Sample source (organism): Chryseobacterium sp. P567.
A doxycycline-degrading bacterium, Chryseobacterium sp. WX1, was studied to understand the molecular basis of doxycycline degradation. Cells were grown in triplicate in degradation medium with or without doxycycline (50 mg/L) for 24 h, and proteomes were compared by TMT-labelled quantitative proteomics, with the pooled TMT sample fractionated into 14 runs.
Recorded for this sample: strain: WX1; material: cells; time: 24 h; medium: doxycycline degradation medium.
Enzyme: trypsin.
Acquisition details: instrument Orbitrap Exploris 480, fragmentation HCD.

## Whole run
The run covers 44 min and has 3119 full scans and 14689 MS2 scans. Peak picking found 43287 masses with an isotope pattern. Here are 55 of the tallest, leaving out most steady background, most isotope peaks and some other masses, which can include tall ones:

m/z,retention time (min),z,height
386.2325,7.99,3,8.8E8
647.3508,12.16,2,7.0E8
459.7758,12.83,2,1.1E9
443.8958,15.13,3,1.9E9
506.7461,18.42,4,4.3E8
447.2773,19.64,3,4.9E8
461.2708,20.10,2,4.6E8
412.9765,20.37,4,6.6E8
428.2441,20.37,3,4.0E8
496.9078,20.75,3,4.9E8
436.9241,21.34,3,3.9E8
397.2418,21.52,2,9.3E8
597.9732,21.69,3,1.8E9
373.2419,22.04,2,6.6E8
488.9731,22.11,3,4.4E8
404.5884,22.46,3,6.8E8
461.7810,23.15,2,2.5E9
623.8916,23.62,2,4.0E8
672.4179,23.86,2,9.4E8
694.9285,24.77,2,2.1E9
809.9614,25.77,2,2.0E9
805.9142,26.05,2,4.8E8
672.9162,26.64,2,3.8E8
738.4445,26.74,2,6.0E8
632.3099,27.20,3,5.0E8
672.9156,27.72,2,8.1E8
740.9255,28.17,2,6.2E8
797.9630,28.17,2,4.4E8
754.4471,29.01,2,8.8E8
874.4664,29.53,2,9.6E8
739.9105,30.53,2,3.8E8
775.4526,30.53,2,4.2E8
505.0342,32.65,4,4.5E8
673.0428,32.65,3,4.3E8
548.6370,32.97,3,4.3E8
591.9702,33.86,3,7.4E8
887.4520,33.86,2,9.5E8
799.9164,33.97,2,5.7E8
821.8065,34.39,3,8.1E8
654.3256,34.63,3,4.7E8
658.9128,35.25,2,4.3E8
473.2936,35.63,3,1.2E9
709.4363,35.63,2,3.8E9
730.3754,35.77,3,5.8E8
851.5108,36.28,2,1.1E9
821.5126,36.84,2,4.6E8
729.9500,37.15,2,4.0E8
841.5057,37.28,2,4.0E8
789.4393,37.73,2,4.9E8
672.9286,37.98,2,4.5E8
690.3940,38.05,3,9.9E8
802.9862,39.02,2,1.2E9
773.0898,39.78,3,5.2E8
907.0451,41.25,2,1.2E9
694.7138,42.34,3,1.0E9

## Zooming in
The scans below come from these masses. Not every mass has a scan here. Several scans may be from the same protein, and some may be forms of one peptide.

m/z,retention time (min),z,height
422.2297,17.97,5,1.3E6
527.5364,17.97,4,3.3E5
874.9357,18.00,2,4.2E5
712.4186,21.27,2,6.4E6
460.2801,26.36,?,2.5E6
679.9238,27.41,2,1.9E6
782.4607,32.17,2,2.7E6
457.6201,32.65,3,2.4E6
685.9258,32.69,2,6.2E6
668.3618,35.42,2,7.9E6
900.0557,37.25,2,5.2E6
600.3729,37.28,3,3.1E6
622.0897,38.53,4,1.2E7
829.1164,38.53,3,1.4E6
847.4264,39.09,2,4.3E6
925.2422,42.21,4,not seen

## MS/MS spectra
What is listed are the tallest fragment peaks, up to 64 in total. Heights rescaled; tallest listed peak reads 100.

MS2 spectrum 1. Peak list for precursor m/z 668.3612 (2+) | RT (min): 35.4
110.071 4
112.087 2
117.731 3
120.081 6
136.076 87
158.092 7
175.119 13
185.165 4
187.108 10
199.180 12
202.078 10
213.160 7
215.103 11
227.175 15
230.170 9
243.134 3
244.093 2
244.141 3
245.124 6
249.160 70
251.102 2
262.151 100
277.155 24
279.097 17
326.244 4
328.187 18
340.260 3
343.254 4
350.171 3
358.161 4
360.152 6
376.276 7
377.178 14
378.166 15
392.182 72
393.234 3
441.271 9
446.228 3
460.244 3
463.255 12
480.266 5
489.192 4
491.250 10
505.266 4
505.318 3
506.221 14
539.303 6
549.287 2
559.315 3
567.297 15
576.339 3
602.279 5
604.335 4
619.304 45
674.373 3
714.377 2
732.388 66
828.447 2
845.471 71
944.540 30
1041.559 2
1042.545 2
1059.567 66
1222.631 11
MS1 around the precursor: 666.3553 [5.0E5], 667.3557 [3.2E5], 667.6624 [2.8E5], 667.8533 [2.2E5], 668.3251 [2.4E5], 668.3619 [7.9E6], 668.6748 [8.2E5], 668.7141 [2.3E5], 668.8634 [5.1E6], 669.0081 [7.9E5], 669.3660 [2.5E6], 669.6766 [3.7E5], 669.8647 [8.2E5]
What each peak is: {"y1 +R": 175.119, "y2 +S": 262.151, "y3 +D": 377.178, "y4 +E": 506.221, "y5 +L": 619.304, "y6 +I": 732.388, "y7 +L": 845.471, "y8 +V": 944.540, "y9 +D": 1059.567, "y10 +Y": 1222.631, "b2 +LY": 277.155, "b3 +D": 392.182, "b4 +V": 491.250, "b5 +L": 604.335, "y1-NH3": 158.092, "y2-H2O": 244.141, "y2-NH3": 245.124, "y3-NH3": 360.152, "y4-NH3": 489.192, "y5-NH3": 602.279, "y6-H2O": 714.377, "y7-NH3": 828.447, "y9-H2O": 1041.559, "y9-NH3": 1042.545, "a2": 249.160, "a4": 463.255, "a5": 576.339, "int. VL-CO": 185.165, "int. DV-CO": 187.108, "int. LI-CO": 199.180, "int. VL": 213.160, "int. DV": 215.103, "int. LI": 227.175, "int. LE": 243.134, "int. YD-CO": 251.102, "int. YD": 279.097, "int. VLI": 326.244, "int. DVL": 328.187, "int. LIL": 340.260, "int. LED": 358.161, "int. YDV": 378.166, "int. DVLI": 441.271, "Imm-R-NH3": 112.087, "Imm-Y": 136.076}
Best match: LYDVLILEDSR 99%
Source protein: DUF3857 domain-containing protein (EU348_06140, A0A411DK98, Chryseobacterium indologenes)

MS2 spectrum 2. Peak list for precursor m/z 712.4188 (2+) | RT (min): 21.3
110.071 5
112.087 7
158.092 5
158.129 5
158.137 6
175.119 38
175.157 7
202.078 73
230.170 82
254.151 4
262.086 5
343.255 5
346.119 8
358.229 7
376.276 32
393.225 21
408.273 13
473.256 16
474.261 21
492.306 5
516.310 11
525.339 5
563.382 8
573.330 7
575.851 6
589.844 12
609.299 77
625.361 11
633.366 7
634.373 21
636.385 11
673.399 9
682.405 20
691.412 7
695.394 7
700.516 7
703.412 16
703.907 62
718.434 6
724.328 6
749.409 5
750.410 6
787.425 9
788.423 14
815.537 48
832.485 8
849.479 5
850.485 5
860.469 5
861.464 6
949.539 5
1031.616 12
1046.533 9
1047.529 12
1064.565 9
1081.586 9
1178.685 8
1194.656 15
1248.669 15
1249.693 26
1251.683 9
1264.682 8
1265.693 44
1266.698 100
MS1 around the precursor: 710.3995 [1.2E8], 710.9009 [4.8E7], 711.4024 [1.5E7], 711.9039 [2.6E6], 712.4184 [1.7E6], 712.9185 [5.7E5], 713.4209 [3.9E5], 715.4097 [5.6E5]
What each peak is: {"y1 +R": 175.119, "y3 +FA": 393.225, "y5 +SE": 609.299, "y6 +D": 724.328, "y7 +K(+229.16)": 1081.586, "b1 +(+229.16)-I": 343.255, "b2 +K(+229.16)": 700.516, "b3 +D": 815.537, "b5 +SE": 1031.616, "b5^2": 516.310, "b6 +F": 1178.685, "b6^2": 589.844, "b7^2 +A": 625.361, "y1-NH3": 158.092, "y7-NH3": 1064.565, "p-H2O^2": 703.412, "p-NH3^2": 703.907, "Imm-R-NH3": 112.087, "cleaved tag": 230.170}
Best match: (+229.16)-IK(+229.16)DSEFAR 98%
Source protein: DUF3857 domain-containing protein (EU348_06140, A0A411DK98, Chryseobacterium indologenes)

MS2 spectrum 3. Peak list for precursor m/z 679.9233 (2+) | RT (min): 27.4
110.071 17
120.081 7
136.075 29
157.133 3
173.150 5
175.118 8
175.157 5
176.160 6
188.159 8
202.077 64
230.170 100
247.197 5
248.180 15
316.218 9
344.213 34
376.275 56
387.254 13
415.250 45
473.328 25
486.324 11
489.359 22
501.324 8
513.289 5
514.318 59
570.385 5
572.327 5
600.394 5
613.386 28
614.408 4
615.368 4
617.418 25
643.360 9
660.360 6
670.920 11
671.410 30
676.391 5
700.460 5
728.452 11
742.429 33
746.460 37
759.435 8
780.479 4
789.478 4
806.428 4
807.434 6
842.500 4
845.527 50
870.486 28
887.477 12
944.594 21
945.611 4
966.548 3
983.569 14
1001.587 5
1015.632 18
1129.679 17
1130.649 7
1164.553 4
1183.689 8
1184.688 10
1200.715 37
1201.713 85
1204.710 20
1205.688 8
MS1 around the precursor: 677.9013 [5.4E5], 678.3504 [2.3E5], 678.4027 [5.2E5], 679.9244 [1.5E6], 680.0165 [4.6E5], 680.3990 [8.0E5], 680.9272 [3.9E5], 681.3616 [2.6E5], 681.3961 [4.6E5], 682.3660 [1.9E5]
What each peak is: {"y1 +K(+229.16)": 376.275, "y2 +L": 489.359, "y3 +Q": 617.418, "y4 +E": 746.460, "y5 +V": 845.527, "y6 +V": 944.594, "y7 +A": 1015.632, "b1 +(+229.16)-N": 344.213, "b2 +A": 415.250, "b3 +V": 514.318, "b4 +V": 613.386, "b5 +E": 742.429, "b6 +Q": 870.486, "b7 +L": 983.569, "y3-NH3": 600.394, "y4-H2O": 728.452, "b7-NH3": 966.548, "a1": 316.218, "a2": 387.254, "a3": 486.324, "p-H2O^2": 670.920, "p-NH3^2": 671.410, "cleaved tag": 230.170}
Best match: (+229.16)-NAVVEQLK(+229.16) 99%
Source protein: Large ribosomal subunit protein bL9 (rplI, A0A411DL22, Chryseobacterium indologenes)

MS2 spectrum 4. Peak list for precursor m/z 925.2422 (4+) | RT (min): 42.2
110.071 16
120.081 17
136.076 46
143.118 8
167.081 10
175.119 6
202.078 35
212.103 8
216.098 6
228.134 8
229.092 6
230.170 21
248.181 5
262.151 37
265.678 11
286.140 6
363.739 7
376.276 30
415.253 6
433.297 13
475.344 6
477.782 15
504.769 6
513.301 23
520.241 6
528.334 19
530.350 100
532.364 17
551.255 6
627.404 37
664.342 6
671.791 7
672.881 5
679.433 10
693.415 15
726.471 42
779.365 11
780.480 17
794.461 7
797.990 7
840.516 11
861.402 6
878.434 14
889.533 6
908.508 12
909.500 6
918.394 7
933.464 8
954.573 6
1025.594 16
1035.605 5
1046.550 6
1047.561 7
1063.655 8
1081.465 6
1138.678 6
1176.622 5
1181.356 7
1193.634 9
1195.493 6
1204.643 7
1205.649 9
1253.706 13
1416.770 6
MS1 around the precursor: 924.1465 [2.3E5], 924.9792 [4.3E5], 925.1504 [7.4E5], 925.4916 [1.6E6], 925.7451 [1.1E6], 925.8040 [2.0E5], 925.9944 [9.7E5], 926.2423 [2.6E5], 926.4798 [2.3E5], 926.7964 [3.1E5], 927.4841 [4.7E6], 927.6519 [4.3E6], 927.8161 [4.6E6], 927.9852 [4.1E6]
What each peak is: {"y1 +K(+229.16)": 376.276, "y2 +G": 433.297, "y3 +P": 530.350, "y3^2": 265.678, "y4 +Y": 693.415, "y5 +T": 794.461, "y6 +N": 908.508, "y9 +GDI": 1193.634, "b2 +(+229.16)-NA": 415.253, "b3 +I": 528.334, "b4 +V": 627.404, "b5 +V": 726.471, "b6 +N": 840.516, "b8 +NA": 1025.594, "b9 +L": 1138.678, "b10 +D": 1253.706, "b11 +Y": 1416.770, "int. TN": 216.098, "int. NI": 228.134, "int. NN": 229.092, "int. IDG": 286.140, "int. LDYQ": 520.241, "Imm-Y": 136.076, "cleaved tag": 230.170}
Best match: (+229.16)-NAIVVNNALDYQTNIDGIYAIGDINTYPGK(+229.16) 99%
Source protein: Ferredoxin--NADP reductase (EU348_15390, A0A411DQ48, Chryseobacterium indologenes)

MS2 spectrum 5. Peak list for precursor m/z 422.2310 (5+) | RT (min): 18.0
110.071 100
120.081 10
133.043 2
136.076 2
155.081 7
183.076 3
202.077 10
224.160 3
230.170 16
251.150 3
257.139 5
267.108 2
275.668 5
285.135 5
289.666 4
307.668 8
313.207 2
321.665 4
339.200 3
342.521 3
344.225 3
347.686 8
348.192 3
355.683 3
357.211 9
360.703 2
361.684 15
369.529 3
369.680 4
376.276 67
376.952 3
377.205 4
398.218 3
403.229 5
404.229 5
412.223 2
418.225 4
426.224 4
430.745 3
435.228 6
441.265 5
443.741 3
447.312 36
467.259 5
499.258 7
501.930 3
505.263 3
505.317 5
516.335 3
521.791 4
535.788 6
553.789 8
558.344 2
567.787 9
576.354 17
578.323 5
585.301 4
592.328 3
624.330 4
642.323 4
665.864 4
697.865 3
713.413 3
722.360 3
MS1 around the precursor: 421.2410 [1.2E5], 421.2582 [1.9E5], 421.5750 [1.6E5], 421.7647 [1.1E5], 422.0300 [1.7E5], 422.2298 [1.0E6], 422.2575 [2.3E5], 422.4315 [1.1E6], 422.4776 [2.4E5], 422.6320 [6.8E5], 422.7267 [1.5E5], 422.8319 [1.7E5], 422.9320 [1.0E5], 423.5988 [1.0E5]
What each peak is: {"y1 +K(+229.16)": 376.276, "y2 +A": 447.312, "y2^2": 224.160, "y3 +E": 576.354, "y4 +H": 713.413, "y4^2": 357.211, "y5^2 +F": 430.745, "b1 +(+229.16)-M(+15.99)": 377.205, "b2 +Q": 505.263, "b3 +H": 642.323, "b3^2": 321.665, "b5^2 +IN": 435.228, "b6^2 +Q": 499.258, "b7^2 +H": 567.787, "b8^2 +L": 624.330, "b9^2 +F": 697.865, "y3-H2O": 558.344, "b2-CH4SO": 441.265, "b3-CH4SO": 578.323, "b5-H2O^2": 426.224, "int. HI": 251.150, "int. FH-CO": 257.139, "int. HE": 267.108, "int. FH": 285.135, "int. HLF": 398.218, "Imm-H": 110.071, "Imm-F": 120.081, "cleaved tag": 230.170}
Best match: (+229.16)-M(+15.99)QHINQHLFHEAK(+229.16) 99%
Source protein: Lipid A biosynthesis acyltransferase (EU348_07570, A0A411DL36, Chryseobacterium indologenes)

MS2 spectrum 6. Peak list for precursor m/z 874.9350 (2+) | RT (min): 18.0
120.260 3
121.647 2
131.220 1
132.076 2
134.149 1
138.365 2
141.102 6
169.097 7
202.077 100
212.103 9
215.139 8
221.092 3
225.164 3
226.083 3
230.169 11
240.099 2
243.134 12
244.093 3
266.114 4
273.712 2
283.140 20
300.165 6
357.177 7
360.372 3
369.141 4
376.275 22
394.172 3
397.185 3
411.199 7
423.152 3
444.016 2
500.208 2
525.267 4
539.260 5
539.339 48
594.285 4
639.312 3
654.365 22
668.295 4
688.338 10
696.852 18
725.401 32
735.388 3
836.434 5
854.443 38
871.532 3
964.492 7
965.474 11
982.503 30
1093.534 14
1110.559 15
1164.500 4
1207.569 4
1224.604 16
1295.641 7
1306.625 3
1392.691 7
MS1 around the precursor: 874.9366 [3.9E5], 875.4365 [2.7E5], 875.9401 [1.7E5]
What each peak is: {"y1 +K(+229.16)": 376.275, "y2 +Y": 539.339, "y3 +D": 654.365, "y4 +A": 725.401, "y5 +E": 854.443, "y6 +Q": 982.503, "y7 +Q": 1110.559, "y8 +N": 1224.604, "y9 +A": 1295.641, "y10 +P": 1392.691, "y10^2": 696.852, "b2 +LE": 243.134, "b3 +N": 357.177, "b5 +PA": 525.267, "b6 +N": 639.312, "y5-H2O": 836.434, "y6-H2O": 964.492, "y6-NH3": 965.474, "y7-NH3": 1093.534, "y8-NH3": 1207.569, "y10-NH3^2": 688.338, "a2": 215.139, "int. PA-CO": 141.102, "int. PA": 169.097, "int. NP": 212.103, "int. EN-H2O": 226.083, "int. EN": 244.093, "int. NPA": 283.140, "int. NPAN": 397.185, "int. PANQ": 411.199, "int. NQQE": 500.208, "int. PANQQ": 539.260, "int. PANQQE": 668.295, "cleaved tag": 230.169}
Best match: LENPANQQEADYK(+229.16) 99%
Source protein: a variant or close relative of Thioredoxin family protein (EU348_06585, A0A411DKH4, Chryseobacterium indologenes)

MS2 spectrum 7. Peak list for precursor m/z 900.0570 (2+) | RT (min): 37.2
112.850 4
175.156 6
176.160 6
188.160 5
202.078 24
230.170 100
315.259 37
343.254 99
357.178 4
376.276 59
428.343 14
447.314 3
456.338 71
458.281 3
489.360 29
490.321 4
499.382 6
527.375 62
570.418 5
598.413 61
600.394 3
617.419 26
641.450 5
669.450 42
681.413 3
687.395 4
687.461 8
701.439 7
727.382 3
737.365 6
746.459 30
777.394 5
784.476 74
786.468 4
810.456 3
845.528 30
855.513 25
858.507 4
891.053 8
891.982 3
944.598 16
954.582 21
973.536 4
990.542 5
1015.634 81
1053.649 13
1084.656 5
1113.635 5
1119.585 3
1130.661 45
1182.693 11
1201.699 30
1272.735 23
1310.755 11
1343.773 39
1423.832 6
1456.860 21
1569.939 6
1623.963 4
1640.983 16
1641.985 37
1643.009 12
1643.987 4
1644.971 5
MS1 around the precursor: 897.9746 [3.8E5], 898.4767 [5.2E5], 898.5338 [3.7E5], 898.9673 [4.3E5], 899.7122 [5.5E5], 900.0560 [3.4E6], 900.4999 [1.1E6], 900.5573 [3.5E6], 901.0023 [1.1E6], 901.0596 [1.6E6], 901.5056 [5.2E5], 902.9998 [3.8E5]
Against scan 3, the neutral mass is about 440.27 Da heavier. The peaks in common include scan 3's y1, y2, y3, y4, y5, y6 and y7. Shifted by that mass: that scan's b1 to 784.476 (b6 here), b2 to 855.513 (b7 here), b3 to 954.582 (b8 here), b4 to 1053.649 (b9 here), b5 to 1182.693 (b10 here).
What each peak is: {"y1 +K(+229.16)": 376.276, "y2 +L": 489.360, "y3 +Q": 617.419, "y4 +E": 746.459, "y5 +V": 845.528, "y6 +V": 944.598, "y7 +A": 1015.634, "y8 +N(+0.98)": 1130.661, "y9 +A": 1201.699, "y10 +A": 1272.735, "y11 +A": 1343.773, "y12 +I": 1456.860, "b1 +(+229.16)-L": 343.254, "b2 +I": 456.338, "b3 +A": 527.375, "b4 +A": 598.413, "b5 +A": 669.450, "b6 +N(+0.98)": 784.476, "b7 +A": 855.513, "b8 +V": 954.582, "b9 +V": 1053.649, "b10 +E": 1182.693, "b11 +Q": 1310.755, "b12 +L": 1423.832, "y3-NH3": 600.394, "y8-NH3": 1113.635, "a1": 315.259, "a2": 428.343, "a3": 499.382, "a4": 570.418, "a5": 641.450, "p-H2O^2": 891.053, "int. VEQ": 357.178, "cleaved tag": 230.170}
Best match: (+229.16)-LIAAAN(+0.98)AVVEQLK(+229.16) 99%
Source protein: Large ribosomal subunit protein bL9 (rplI, A0A411DL22, Chryseobacterium indologenes)

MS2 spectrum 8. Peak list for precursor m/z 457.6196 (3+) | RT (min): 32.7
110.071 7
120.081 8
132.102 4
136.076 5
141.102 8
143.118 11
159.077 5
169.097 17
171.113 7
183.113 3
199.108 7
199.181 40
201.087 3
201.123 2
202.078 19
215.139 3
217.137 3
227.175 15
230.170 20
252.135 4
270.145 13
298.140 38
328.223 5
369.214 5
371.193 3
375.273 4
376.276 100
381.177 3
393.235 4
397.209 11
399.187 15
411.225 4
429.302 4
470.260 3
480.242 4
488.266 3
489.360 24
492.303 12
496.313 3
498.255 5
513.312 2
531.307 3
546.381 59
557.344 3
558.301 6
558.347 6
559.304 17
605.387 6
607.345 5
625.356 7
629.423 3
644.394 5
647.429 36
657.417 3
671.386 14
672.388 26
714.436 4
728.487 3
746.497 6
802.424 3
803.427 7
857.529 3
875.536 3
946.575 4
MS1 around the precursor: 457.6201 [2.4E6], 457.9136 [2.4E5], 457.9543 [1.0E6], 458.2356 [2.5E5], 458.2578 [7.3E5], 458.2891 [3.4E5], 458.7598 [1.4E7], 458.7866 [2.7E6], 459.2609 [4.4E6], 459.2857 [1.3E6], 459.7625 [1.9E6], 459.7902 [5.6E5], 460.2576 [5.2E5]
What each peak is: {"y1 +K(+229.16)": 376.276, "y2 +I": 489.360, "y3 +G": 546.381, "y4 +T": 647.429, "y5 +V": 746.497, "y6 +E": 875.536, "y7 +A": 946.575, "b2 +LI": 227.175, "b3 +T": 328.223, "b5 +PA": 496.313, "b6 +E": 625.356, "y4-H2O": 629.423, "y5-H2O": 728.487, "y6-H2O": 857.529, "y8-H2O^2": 513.312, "b6-H2O": 607.345, "a2": 199.181, "int. PA-CO": 141.102, "int. GI-CO": 143.118, "int. TG": 159.077, "int. PA": 169.097, "int. GI": 171.113, "int. VT-H2O": 183.113, "int. TP": 199.108, "int. AE": 201.087, "int. VT": 201.123, "int. IT": 215.139, "int. TPA-H2O": 252.135, "int. TPA": 270.145, "int. PAE": 298.140, "int. PAEV": 397.209, "int. TPAE": 399.187, "int. PAEVT": 498.255, "cleaved tag": 230.170}
Best match: LITPAEVTGIK(+229.16) 99%
Source protein: Ferredoxin--NADP reductase (EU348_15390, A0A411DQ48, Chryseobacterium indologenes)

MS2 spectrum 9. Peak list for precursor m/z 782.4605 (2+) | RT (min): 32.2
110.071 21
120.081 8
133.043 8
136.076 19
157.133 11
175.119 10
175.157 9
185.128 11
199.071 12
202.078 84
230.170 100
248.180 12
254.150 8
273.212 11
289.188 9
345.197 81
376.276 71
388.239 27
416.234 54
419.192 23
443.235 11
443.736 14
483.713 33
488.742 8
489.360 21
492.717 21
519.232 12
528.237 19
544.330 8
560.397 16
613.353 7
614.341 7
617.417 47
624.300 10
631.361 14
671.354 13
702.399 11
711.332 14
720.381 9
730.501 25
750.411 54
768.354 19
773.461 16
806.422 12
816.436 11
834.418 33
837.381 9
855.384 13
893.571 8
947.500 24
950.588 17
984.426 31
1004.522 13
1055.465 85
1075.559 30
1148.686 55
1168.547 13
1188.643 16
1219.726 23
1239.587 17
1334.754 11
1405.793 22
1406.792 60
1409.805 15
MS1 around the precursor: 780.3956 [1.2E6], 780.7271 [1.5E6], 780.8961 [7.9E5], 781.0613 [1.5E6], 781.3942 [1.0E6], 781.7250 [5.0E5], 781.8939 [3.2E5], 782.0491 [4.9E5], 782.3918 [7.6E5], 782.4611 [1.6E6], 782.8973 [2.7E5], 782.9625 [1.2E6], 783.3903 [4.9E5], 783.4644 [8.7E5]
What each peak is: {"y1 +K(+229.16)": 376.276, "y2 +I": 489.360, "y3 +A": 560.397, "y4 +G": 617.417, "y5 +I": 730.501, "y6 +Y": 893.571, "y7 +G": 950.588, "y9 +PT": 1148.686, "y10 +A": 1219.726, "b1 +(+229.16)-D": 345.197, "b2 +A": 416.234, "b5 +PTG": 671.354, "b6 +Y": 834.418, "b7 +I": 947.500, "b8 +G": 1004.522, "b9 +A": 1075.559, "b10 +I": 1188.643, "a2": 388.239, "a6": 806.422, "p-H2O^2": 773.461, "int. AI-CO": 157.133, "int. AI": 185.128, "int. PTGY": 419.192, "Imm-Y": 136.076, "cleaved tag": 230.170}
Best match: (+229.16)-DAPTGYIGAIK(+229.16) 99%
Source protein: FabZ (EU348_12815, A0A411DNY1, Chryseobacterium indologenes)

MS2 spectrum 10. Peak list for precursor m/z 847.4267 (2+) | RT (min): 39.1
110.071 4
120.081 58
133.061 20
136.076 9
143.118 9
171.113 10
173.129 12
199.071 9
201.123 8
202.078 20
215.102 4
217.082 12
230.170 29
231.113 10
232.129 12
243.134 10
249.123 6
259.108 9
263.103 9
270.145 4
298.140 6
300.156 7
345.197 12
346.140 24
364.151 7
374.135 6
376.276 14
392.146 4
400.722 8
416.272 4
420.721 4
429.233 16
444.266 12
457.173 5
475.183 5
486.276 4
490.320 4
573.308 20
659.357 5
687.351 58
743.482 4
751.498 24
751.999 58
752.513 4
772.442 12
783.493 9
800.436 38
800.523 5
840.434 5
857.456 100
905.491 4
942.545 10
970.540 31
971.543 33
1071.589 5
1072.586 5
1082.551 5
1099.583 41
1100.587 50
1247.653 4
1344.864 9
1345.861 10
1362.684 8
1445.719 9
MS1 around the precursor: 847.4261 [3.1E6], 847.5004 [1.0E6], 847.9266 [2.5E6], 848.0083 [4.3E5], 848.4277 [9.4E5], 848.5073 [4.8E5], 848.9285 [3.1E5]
What each peak is: {"y1 +N": 133.061, "y2 +V": 232.129, "b1 +(+229.16)-D": 345.197, "b2 +V": 444.266, "b3 +E": 573.308, "b4 +N": 687.351, "b5 +L": 800.436, "b6 +G": 857.456, "b7 +L": 970.540, "b8 +E": 1099.583, "y2-NH3": 215.102, "b6-NH3": 840.434, "b8-NH3": 1082.551, "a2": 416.272, "a4": 659.357, "a5": 772.442, "a7": 942.545, "a8": 1071.589, "int. LG-CO": 143.118, "int. LG": 171.113, "int. TV-CO": 173.129, "int. DT-H2O": 199.071, "int. TV": 201.123, "int. DT": 217.082, "int. LE": 243.134, "int. FD": 263.103, "int. GLE": 300.156, "int. FDT-H2O": 346.140, "int. FDT": 364.151, "int. EFD-H2O": 374.135, "int. EFD": 392.146, "Imm-F": 120.081, "cleaved tag": 230.170, "b7 isotope": 971.543, "a8 isotope": 1072.586, "b8 isotope": 1100.587}
Best match: (+229.16)-DVENLGLEFDTVN 99%
Source protein: Large ribosomal subunit protein bL9 (rplI, A0A411DL22, Chryseobacterium indologenes)

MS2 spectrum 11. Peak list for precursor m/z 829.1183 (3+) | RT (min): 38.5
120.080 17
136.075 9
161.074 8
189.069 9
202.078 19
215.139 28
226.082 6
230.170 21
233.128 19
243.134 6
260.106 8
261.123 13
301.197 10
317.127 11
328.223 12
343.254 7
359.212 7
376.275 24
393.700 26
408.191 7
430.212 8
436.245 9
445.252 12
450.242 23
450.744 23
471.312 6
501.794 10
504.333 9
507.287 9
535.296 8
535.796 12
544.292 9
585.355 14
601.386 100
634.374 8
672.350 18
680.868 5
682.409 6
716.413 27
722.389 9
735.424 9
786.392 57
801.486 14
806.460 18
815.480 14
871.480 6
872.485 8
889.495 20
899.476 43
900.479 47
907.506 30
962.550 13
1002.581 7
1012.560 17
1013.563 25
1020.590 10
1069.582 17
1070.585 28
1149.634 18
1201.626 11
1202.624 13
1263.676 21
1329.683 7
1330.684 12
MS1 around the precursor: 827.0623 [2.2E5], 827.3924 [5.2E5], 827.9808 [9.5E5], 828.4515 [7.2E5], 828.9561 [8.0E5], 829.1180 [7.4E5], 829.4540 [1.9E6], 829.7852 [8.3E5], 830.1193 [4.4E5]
What each peak is: {"y1 +K(+229.16)": 376.275, "y2 +Q": 504.333, "y3 +P": 601.386, "y3^2": 301.197, "y4 +D": 716.413, "y5 +V": 815.480, "y6 +F": 962.550, "y15^3": 672.350, "b1 +(+229.16)-I": 343.254, "b2 +Q": 471.312, "b3 +Y": 634.374, "b4 +T": 735.424, "b5 +A": 806.460, "b6 +T": 907.506, "b7 +I": 1020.590, "b8 +E": 1149.634, "b9 +N": 1263.676, "b6-H2O": 889.495, "b7-H2O": 1002.581, "int. PYF": 408.191, "Imm-F": 120.080, "Imm-Y": 136.075, "cleaved tag": 230.170}
Best match: (+229.16)-IQYTATIENPYFVDPQK(+229.16) 99%
Source protein: DUF3857 domain-containing protein (EU348_06140, A0A411DK98, Chryseobacterium indologenes)

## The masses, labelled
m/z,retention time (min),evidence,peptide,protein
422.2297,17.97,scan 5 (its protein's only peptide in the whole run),(+229.16)-M(+15.99)QHINQHLFHEAK(+229.16),Lipid A biosynthesis acyltransferase (A0A411DL36) (rests on one peptide)
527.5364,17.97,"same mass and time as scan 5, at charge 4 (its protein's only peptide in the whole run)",(+229.16)-M(+15.99)QHINQHLFHEAK(+229.16),Lipid A biosynthesis acyltransferase (A0A411DL36) (rests on one peptide)
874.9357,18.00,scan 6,LENPANQQEADYK(+229.16),a variant or close relative of Thioredoxin family protein (A0A411DKH4)
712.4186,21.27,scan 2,(+229.16)-IK(+229.16)DSEFAR,DUF3857 domain-containing protein (A0A411DK98)
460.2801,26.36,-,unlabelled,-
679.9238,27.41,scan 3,(+229.16)-NAVVEQLK(+229.16),rplI
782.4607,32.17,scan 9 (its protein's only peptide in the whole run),(+229.16)-DAPTGYIGAIK(+229.16),FabZ (A0A411DNY1) (rests on one peptide)
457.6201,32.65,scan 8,LITPAEVTGIK(+229.16),Ferredoxin--NADP reductase (A0A411DQ48)
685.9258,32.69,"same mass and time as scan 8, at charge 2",LITPAEVTGIK(+229.16),Ferredoxin--NADP reductase (A0A411DQ48)
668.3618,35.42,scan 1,LYDVLILEDSR,DUF3857 domain-containing protein (A0A411DK98)
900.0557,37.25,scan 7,(+229.16)-LIAAAN(+0.98)AVVEQLK(+229.16),rplI
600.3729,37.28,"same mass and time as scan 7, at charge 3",(+229.16)-LIAAAN(+0.98)AVVEQLK(+229.16),rplI
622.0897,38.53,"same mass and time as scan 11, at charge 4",(+229.16)-IQYTATIENPYFVDPQK(+229.16),DUF3857 domain-containing protein (A0A411DK98)
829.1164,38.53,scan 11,(+229.16)-IQYTATIENPYFVDPQK(+229.16),DUF3857 domain-containing protein (A0A411DK98)
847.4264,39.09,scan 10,(+229.16)-DVENLGLEFDTVN,rplI
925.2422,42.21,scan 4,(+229.16)-NAIVVNNALDYQTNIDGIYAIGDINTYPGK(+229.16),Ferredoxin--NADP reductase (A0A411DQ48)

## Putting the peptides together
- Scans 1, 2 and 11: 3 peptides of DUF3857 domain-containing protein (EU348_06140, A0A411DK98, Chryseobacterium indologenes). These scans cover residues 31-38, 145-155 and 523-539 of its 673 residues.
- Scans 3, 7 and 10: 3 peptides of Large ribosomal subunit protein bL9 (rplI, A0A411DL22, Chryseobacterium indologenes). These scans cover residues 8-20 and 61-73 of its 165 residues.
- Scans 4 and 8: 2 peptides of Ferredoxin--NADP reductase (EU348_15390, A0A411DQ48, Chryseobacterium indologenes). These scans cover residues 207-217 and 265-294 of its 351 residues.